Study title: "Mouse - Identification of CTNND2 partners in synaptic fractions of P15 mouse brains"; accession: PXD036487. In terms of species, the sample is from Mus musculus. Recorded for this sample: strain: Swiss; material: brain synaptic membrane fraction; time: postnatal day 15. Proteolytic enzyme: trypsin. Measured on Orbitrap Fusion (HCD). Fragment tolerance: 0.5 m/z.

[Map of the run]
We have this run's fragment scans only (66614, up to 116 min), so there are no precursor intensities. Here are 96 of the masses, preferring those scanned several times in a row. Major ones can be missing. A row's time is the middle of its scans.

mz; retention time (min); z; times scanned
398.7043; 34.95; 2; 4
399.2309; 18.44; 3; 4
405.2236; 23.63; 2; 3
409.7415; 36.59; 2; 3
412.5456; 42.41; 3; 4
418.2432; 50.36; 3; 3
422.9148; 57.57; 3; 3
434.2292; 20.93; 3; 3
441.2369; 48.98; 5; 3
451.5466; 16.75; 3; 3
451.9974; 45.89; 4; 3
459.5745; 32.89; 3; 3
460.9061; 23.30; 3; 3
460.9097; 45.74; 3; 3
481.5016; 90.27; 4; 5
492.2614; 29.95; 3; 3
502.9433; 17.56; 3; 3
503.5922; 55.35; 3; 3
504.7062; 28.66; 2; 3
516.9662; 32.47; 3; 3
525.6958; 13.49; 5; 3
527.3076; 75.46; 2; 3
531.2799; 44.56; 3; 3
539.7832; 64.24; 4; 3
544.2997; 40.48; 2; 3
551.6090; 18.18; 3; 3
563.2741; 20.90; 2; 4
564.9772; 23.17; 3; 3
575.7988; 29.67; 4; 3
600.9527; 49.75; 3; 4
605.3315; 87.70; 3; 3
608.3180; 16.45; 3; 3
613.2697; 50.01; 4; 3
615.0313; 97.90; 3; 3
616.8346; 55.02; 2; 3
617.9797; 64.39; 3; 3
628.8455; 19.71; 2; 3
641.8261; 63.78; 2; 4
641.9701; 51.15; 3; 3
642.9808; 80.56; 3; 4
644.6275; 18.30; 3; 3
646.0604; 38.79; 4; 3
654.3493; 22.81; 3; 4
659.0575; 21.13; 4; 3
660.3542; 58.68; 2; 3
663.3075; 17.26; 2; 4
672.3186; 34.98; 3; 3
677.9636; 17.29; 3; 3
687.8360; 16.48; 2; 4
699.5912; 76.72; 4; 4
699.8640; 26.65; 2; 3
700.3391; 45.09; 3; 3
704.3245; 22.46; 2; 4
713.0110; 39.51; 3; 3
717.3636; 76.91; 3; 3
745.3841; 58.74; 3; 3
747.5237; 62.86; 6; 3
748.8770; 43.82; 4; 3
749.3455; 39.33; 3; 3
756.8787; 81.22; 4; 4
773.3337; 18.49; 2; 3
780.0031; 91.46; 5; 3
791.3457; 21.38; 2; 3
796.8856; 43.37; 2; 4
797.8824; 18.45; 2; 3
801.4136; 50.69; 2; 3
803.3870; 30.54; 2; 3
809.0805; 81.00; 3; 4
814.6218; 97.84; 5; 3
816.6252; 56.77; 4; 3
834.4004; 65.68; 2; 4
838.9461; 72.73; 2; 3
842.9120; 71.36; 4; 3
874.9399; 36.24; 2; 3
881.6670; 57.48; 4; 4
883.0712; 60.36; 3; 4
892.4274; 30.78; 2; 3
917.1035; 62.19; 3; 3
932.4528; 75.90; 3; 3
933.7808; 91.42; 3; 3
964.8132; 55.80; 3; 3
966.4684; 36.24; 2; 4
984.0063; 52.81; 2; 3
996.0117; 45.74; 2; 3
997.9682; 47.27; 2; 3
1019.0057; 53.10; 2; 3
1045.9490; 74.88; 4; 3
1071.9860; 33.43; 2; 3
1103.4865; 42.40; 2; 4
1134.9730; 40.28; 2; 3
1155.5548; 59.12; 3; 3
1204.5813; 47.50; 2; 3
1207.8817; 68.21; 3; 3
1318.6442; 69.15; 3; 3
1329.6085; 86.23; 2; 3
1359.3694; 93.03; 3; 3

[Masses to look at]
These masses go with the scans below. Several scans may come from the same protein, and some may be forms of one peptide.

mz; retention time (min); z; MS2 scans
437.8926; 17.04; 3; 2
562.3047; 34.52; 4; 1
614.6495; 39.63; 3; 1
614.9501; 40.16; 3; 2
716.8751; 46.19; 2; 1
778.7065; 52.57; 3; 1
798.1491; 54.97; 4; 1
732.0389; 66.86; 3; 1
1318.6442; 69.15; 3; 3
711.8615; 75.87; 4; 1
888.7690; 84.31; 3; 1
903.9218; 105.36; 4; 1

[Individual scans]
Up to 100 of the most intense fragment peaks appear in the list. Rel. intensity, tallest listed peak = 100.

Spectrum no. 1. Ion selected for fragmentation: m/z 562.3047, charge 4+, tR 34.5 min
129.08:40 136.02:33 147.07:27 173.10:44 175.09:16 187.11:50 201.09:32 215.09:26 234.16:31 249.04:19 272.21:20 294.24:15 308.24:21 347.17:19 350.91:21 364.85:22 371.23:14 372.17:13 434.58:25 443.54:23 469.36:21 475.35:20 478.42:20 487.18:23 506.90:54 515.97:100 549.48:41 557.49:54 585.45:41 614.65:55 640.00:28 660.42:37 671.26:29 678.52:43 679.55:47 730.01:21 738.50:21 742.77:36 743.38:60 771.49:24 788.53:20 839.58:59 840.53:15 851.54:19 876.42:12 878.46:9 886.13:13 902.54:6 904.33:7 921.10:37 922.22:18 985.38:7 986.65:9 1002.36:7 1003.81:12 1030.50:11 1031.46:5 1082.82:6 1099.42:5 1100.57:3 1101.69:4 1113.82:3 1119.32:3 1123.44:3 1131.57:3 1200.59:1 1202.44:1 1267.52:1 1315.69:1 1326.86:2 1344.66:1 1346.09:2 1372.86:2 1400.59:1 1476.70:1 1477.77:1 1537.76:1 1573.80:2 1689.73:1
Peak labels: 147.07 -> y1; 234.16 -> y2; 347.17 -> y3; 660.42 -> y6; 788.53 -> y7; 1003.81 -> y10; 294.24 -> b2; 308.24 -> b5^2; 364.85 -> b6^2; 1030.50 -> b10; 515.97 -> b10^2; 679.55 -> b14^2; 730.01 -> b15^2; 129.08 -> y1-18; 985.38 -> y10-18; 986.65 -> y10-17; 487.18 -> b15^3 or b9^2; 771.49 -> y7-17 or a7; 1031.46 -> b10 iso1
Match: HRHPSLASSGVNGGTQLSILSK (99%)
From: Pituitary adenylate cyclase-activating polypeptide type I receptor (Adcyap1r1, P70205)

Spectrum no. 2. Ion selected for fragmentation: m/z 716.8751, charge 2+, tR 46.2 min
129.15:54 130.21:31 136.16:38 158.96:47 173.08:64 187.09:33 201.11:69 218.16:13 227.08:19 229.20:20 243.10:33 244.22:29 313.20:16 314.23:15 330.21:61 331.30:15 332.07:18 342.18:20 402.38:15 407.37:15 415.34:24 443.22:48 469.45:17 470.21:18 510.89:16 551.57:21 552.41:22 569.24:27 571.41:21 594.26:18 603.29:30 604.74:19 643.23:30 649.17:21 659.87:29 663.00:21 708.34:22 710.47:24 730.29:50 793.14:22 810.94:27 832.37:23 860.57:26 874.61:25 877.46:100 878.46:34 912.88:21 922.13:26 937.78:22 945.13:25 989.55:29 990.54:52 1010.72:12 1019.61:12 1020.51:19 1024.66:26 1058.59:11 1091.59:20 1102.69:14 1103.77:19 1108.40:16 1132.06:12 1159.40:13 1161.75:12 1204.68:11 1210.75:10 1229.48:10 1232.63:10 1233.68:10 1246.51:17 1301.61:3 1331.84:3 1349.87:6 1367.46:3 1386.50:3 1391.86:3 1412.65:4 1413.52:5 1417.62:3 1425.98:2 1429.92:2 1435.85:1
Peak labels: 218.16 -> y2; 332.07 -> y3; 643.23 -> y6; 730.29 -> y7; 990.54 -> y9; 552.41 -> y10^2; 1232.63 -> y11; 201.11 -> b2; 330.21 -> b3; 443.22 -> b4; 129.15 -> y1-18; 173.08 -> a2; 415.34 -> a4; 877.46 -> y8 or b8
Match: SLELLFSSSHNAK (99%)
From: Ras-specific guanine nucleotide-releasing factor 1 (Rasgrf1, P27671)

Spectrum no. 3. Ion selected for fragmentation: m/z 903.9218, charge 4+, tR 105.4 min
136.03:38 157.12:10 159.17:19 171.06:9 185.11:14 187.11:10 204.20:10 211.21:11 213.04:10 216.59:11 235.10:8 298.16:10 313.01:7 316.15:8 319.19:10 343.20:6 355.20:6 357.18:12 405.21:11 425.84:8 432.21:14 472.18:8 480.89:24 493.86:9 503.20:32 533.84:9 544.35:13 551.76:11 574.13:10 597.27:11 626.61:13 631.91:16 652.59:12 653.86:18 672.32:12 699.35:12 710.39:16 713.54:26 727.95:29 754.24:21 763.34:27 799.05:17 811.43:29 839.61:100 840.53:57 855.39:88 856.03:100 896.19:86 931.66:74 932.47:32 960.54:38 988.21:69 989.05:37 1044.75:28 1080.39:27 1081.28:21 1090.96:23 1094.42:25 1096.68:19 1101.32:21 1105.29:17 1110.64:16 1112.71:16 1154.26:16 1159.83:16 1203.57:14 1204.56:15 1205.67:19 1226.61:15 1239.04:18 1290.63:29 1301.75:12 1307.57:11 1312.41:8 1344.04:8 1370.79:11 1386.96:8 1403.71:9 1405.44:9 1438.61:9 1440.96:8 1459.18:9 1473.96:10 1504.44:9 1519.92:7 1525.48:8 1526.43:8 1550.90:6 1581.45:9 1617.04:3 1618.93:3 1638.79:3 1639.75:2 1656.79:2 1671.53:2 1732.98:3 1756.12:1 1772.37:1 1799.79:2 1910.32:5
Peak labels: 713.54 -> y5; 357.18 -> y5^2; 425.84 -> y6^2; 672.32 -> y10^2; 839.61 -> y14^2; 896.19 -> y15^2; 931.66 -> y16^2; 988.21 -> y17^2; 1044.75 -> y18^2; 1080.39 -> y19^2; 1239.04 -> y22^2; 1090.96 -> y29^3; 343.20 -> b4; 472.18 -> b5; 1307.57 -> b13; 1525.48 -> b15; 1638.79 -> b16; 157.12 -> y1-18; 136.03 -> imm(Y); 159.17 -> imm(W); 1526.43 -> b15 iso1; 1639.75 -> b16 iso1
Match: GPSTEATDFTEGNFAILALGGGYLHWGHFEMMR (90%)
From: Large ribosomal subunit protein uL16m (Mrpl16, Q99N93)

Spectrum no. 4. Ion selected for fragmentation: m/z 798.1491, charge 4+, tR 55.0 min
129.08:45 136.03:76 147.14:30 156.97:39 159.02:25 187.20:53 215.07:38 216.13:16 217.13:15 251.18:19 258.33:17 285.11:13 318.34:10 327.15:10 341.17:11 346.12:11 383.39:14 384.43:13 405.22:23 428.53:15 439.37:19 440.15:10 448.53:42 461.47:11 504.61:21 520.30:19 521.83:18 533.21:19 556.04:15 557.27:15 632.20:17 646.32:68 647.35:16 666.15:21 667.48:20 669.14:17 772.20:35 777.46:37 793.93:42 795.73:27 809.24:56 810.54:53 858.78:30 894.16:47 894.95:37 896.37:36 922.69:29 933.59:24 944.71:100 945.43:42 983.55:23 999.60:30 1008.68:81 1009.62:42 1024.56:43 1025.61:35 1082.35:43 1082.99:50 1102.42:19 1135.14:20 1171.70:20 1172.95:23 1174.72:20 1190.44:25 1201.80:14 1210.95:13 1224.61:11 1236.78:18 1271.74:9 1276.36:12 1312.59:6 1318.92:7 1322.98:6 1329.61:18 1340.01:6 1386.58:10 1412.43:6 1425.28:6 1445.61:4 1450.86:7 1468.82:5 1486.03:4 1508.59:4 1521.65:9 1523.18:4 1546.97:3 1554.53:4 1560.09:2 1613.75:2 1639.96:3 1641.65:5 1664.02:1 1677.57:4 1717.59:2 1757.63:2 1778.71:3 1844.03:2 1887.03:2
Peak labels: 147.14 -> y1; 1201.80 -> y12; 858.78 -> y17^2; 1844.03 -> y18; 922.69 -> y18^2; 136.03 -> b2^2; 327.15 -> b3; 215.07 -> b4^2; 448.53 -> b8^2; 1008.68 -> b9; 1717.59 -> b16; 945.43 -> b18^2; 129.08 -> y1-18; 533.21 -> b11-98^2; 1329.61 -> b13-17; 810.54 -> b16-98^2; 896.37 -> b18-98^2; 504.61 -> b10-98^2 or b9^2; 1009.62 -> b9 iso1
Match: LRGTTS[+79.9663]AQLPGLAQENATVPIASSQEEAAAK (45%) / LRGTT[+79.9663]SAQLPGLAQENATVPIASSQEEAAAK (30%) / LRGT[+79.9663]TSAQLPGLAQENATVPIASSQEEAAAK (20%)
From: Protein phosphatase 1 regulatory subunit 21 (Ppp1r21, Q3TDD9)

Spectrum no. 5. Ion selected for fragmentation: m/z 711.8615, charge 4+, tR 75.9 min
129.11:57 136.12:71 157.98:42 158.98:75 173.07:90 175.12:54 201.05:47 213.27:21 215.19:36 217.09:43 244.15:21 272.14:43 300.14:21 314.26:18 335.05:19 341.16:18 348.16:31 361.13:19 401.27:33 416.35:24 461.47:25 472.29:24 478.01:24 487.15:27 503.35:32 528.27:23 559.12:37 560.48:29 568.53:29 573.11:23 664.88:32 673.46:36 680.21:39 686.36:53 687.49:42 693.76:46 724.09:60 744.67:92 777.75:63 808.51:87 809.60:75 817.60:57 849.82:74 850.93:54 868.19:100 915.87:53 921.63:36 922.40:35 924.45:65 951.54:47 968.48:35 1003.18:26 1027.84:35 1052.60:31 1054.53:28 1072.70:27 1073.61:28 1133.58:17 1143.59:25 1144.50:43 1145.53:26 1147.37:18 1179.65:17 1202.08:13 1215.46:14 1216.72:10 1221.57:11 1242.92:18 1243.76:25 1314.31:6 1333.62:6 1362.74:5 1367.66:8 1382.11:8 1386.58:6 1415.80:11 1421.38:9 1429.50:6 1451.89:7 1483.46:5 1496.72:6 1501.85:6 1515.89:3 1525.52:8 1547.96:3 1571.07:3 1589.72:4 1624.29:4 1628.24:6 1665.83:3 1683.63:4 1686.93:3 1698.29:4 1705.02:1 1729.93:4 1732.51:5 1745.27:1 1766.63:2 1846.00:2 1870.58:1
Peak labels: 175.12 -> y1; 173.07 -> y3^2; 335.05 -> y7^2; 868.19 -> y9; 1054.53 -> y11; 528.27 -> y11^2; 215.19 -> b2; 272.14 -> b3; 401.27 -> b4; 472.29 -> b5; 1202.08 -> b26^2; 1367.66 -> y14-18; 244.15 -> a3; 136.12 -> imm(Y)
Match: TLGEAANFSNGPAASAPAYSVQAVGAPGLR (90%)
From: Vacuolar fusion protein MON1 homolog B (Mon1b, Q8BMQ8)

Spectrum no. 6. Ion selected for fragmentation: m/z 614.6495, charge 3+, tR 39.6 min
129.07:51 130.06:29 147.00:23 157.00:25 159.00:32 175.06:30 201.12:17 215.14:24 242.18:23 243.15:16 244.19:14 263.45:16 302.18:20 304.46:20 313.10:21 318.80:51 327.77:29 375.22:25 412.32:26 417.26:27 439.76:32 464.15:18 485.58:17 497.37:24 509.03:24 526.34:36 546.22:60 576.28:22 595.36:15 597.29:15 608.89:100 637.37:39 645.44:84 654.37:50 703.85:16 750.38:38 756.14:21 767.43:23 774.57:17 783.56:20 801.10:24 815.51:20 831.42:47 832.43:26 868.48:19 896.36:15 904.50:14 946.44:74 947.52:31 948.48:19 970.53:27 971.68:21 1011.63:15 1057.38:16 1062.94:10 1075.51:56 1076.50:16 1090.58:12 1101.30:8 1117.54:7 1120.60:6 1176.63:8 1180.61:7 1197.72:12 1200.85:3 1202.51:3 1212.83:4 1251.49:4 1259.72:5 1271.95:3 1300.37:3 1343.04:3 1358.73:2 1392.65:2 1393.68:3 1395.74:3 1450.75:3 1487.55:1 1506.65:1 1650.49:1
Peak labels: 175.06 -> y1; 417.26 -> y3; 546.22 -> y4; 645.44 -> y5; 831.42 -> y7; 946.44 -> y8; 1075.51 -> y9; 801.10 -> y13^2; 242.18 -> b2; 526.34 -> b4; 654.37 -> b5; 327.77 -> b5^2; 767.43 -> b6; 896.36 -> b7; 1011.63 -> b8; 1197.72 -> b10; 637.37 -> b5-17; 750.38 -> b6-17; 439.76 -> b7-18^2; 497.37 -> b8-18^2; 1180.61 -> b10-17; 608.89 -> parent-18^3; 832.43 -> y7 iso1; 947.52 -> y8 iso1; 1076.50 -> y9 iso1
Match: QLRQQLEDGEVEIER (99%)
From: Ras-specific guanine nucleotide-releasing factor 1 (Rasgrf1, P27671)

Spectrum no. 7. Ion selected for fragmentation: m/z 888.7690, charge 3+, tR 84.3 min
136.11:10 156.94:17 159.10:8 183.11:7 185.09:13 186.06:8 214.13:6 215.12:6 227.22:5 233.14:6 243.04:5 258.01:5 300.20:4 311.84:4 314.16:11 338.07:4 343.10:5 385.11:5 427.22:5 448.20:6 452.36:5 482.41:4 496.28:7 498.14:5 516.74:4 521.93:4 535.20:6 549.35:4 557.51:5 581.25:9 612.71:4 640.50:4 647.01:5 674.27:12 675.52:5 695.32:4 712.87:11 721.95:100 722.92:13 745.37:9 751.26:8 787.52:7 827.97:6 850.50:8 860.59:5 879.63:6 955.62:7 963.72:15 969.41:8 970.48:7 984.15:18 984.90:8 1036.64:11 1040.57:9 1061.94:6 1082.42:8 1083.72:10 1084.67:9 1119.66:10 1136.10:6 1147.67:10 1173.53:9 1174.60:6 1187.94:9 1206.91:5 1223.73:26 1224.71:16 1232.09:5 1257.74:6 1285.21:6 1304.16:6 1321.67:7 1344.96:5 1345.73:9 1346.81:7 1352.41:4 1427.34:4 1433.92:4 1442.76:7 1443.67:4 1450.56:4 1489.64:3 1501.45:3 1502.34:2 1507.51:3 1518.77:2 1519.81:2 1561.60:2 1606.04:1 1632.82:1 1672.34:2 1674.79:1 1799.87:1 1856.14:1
Peak labels: 448.20 -> y4; 535.20 -> y5; 745.37 -> y7; 969.41 -> y9; 1082.42 -> y10; 1632.82 -> y15; 860.59 -> y16^2; 955.62 -> y18^2; 984.15 -> y19^2; 1040.57 -> y20^2; 1083.72 -> y21^2; 1119.66 -> y22^2; 185.09 -> b2; 314.16 -> b3; 427.22 -> b4; 498.14 -> b5; 1147.67 -> b12; 136.11 -> imm(Y)
Match: ALELASLGCSSDSYANIHSPISPFGK (99%)
From: Ras-specific guanine nucleotide-releasing factor 1 (Rasgrf1, P27671)

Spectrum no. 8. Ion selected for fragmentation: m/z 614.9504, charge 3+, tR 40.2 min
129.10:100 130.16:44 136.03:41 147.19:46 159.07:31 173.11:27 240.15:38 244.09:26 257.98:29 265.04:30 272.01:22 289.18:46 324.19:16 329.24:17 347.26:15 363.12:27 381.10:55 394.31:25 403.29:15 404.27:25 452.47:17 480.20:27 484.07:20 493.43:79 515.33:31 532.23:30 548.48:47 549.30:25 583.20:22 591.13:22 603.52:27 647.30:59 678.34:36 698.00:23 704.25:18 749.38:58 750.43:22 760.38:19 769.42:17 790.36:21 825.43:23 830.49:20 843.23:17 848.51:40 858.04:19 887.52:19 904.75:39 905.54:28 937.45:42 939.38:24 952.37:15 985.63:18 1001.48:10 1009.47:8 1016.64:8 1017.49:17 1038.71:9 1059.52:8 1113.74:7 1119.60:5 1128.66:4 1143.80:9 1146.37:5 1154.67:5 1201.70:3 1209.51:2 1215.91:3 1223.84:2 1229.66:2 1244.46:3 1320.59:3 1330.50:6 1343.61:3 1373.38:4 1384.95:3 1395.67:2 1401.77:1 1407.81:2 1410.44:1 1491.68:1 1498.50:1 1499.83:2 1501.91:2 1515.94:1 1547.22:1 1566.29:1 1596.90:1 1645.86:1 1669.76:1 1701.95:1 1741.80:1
Peak labels: 147.19 -> y1; 591.13 -> y5; 678.34 -> y6; 825.43 -> y7; 939.38 -> y8; 1038.71 -> y9; 858.04 -> y14^2; 394.31 -> b3; 704.25 -> b5; 403.29 -> b6^2; 583.20 -> b9^2; 404.27 -> y7-18^2; 240.15 -> b2-17; 129.10 -> y1-18 or b2^2; 136.03 -> imm(Y)
Match: QQHYFTVNFSNDSQK (99%)
From: Ras-specific guanine nucleotide-releasing factor 1 (Rasgrf1, P27671)

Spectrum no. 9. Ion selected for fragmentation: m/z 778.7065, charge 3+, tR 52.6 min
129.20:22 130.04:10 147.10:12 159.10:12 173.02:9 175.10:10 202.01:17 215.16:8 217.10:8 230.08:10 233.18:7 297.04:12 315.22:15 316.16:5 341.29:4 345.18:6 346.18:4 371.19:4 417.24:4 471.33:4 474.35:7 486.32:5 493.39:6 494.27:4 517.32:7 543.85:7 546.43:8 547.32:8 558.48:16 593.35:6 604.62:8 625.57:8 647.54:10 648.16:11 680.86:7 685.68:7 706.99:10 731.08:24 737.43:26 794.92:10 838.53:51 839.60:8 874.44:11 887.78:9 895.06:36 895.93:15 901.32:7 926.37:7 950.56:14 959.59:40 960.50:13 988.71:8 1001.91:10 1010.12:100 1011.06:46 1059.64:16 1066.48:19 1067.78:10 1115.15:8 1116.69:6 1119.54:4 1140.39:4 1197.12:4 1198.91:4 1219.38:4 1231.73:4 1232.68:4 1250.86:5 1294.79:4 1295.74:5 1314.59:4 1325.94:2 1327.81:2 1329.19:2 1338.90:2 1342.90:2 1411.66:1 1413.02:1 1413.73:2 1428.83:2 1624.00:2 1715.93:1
Peak labels: 175.10 -> y1; 558.48 -> y8^2; 737.43 -> y11^2; 794.92 -> y12^2; 838.53 -> y13^2; 895.06 -> y14^2; 959.59 -> y15^2; 1010.12 -> y16^2; 1066.48 -> y17^2; 202.01 -> b2; 315.22 -> b3; 731.08 -> b13^2; 1001.91 -> b17^2; 950.56 -> y15-18^2; 297.04 -> b3-18; 517.32 -> a5
Match: NSITEISDNEDELLEYHRR picked at isotope +1 (99%)
From: Pleckstrin homology-like domain family B member 1 (Phldb1, Q6PDH0)

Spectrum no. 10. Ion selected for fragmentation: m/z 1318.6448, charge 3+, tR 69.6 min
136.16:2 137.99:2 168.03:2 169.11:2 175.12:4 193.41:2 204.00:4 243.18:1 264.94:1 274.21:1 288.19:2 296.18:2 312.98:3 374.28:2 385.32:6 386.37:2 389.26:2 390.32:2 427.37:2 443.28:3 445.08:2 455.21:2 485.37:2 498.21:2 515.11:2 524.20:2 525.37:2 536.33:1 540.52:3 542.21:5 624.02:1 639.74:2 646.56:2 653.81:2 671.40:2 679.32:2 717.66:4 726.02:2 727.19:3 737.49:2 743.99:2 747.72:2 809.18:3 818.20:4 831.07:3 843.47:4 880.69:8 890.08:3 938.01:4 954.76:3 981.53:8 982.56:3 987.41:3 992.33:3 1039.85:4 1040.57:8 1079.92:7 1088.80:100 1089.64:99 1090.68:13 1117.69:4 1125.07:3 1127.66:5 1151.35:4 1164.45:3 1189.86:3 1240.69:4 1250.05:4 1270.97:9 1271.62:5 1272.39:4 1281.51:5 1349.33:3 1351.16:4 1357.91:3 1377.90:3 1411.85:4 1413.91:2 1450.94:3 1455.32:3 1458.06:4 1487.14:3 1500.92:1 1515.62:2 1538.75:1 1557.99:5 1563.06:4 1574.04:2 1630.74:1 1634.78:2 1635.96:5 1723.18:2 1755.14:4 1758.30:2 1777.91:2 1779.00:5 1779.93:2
Peak labels: 175.12 -> y1; 385.32 -> y3; 1240.69 -> y10; 1635.96 -> y14; 1040.57 -> y18^2; 1088.80 -> y19^2; 981.53 -> b9; 1777.91 -> b17; 938.01 -> b18^2; 1357.91 -> b26^2; 880.69 -> b17-18^2; 386.37 -> y3 iso1; 982.56 -> b9 iso1
Match: YTAGTPYKVPPTQSNTAPPPYSPSPNPYQ[+0.9840]TAMYPIR (50%) / YTAGTPYKVPPTQSNTAPPPYSPSPNPYQTAMYPIR picked at isotope +1 (30%)
From: Protein FAM168A (Fam168a, Q8BGZ2), if the peptide is right

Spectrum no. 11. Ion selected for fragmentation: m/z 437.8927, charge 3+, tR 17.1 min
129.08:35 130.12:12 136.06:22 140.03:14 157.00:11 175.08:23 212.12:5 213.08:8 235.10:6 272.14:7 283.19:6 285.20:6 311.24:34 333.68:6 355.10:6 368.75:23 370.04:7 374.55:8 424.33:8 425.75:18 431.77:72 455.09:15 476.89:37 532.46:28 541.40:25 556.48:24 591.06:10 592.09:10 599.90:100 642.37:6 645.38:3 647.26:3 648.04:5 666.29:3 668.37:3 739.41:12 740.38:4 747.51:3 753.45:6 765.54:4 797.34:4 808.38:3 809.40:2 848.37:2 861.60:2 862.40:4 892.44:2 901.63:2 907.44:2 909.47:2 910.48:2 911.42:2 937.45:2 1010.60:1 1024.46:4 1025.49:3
Peak labels: 175.08 -> y1; 666.29 -> y5; 333.68 -> y5^2; 753.45 -> y6; 909.47 -> y7; 455.09 -> y7^2; 1024.46 -> y8; 556.48 -> y9^2; 599.90 -> y10^2; 157.00 -> y1-18; 272.14 -> y2-17; 591.06 -> y10-18^2; 541.40 -> b5-18; 431.77 -> parent-18^3; 136.06 -> imm(Y); 1025.49 -> y8 iso1
Match: ISSDRSYTLNR (99%)
From: a variant or close relative of Ankyrin-3 (Ank3, G5E8K5)

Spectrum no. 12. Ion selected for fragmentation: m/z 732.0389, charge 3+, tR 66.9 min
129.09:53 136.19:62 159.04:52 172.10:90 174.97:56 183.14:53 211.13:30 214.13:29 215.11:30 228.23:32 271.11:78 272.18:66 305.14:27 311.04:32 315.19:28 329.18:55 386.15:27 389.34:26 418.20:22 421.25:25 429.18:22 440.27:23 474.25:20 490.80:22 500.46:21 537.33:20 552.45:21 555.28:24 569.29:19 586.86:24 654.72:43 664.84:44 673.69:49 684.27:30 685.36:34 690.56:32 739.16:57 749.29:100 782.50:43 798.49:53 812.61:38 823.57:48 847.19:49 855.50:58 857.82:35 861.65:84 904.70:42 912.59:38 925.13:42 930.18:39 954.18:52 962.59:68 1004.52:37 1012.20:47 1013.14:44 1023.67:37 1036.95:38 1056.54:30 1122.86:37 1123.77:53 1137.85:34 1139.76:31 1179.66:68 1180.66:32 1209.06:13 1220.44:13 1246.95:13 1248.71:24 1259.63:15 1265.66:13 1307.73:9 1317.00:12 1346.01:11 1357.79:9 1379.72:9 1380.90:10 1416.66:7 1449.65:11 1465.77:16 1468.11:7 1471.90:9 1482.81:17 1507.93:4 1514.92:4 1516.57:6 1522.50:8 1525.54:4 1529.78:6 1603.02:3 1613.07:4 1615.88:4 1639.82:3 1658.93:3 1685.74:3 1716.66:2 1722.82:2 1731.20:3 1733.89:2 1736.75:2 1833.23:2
Peak labels: 305.14 -> y3; 418.20 -> y4; 555.28 -> y5; 739.16 -> y7; 1023.67 -> y10; 1137.85 -> y11; 569.29 -> y11^2; 1265.66 -> y12; 1379.72 -> y13; 690.56 -> y13^2; 1482.81 -> y14; 798.49 -> y15^2; 855.50 -> y16^2; 962.59 -> y18^2; 1012.20 -> y19^2; 172.10 -> b2; 271.11 -> b3; 386.15 -> b4; 1639.82 -> b16; 129.09 -> y1-18; 537.33 -> y5-18; 1248.71 -> y12-17; 1465.77 -> y14-17
Match: NGVDVNICNQNGLNALHLASK (99%)
From: Ankyrin-3 (Ank3, G5E8K5)

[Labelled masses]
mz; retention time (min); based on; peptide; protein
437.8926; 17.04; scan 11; ISSDRSYTLNR; a variant or close relative of Ank3
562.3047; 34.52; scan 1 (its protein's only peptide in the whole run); HRHPSLASSGVNGGTQLSILSK; Adcyap1r1 (rests on one peptide)
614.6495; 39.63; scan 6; QLRQQLEDGEVEIER; Rasgrf1
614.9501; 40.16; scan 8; QQHYFTVNFSNDSQK; Rasgrf1
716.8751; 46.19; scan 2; SLELLFSSSHNAK; Rasgrf1
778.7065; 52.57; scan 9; NSITEISDNEDELLEYHRR picked at isotope +1; Phldb1
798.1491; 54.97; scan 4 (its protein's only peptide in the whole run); LRGTTS[+79.9663]AQLPGLAQENATVPIASSQEEAAAK (site uncertain); Ppp1r21 (rests on one peptide)
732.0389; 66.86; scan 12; NGVDVNICNQNGLNALHLASK; Ank3
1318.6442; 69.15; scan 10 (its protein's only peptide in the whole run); YTAGTPYKVPPTQSNTAPPPYSPSPNPYQ[+0.9840]TAMYPIR (only a guess); Fam168a, if the peptide is right (rests on one peptide)
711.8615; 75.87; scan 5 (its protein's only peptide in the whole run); TLGEAANFSNGPAASAPAYSVQAVGAPGLR; Mon1b (rests on one peptide)
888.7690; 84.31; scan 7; ALELASLGCSSDSYANIHSPISPFGK; Rasgrf1
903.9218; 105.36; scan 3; GPSTEATDFTEGNFAILALGGGYLHWGHFEMMR; Mrpl16

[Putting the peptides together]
- Scans 2, 6, 7 and 8: 4 peptides of Ras-specific guanine nucleotide-releasing factor 1 (Rasgrf1, P27671). These scans cover residues 92-106, 160-174, 697-709 and 756-781 of its 1262 residues.
- Scans 11 and 12: 2 peptides of Ankyrin-3 (Ank3, G5E8K5) or of its close relatives.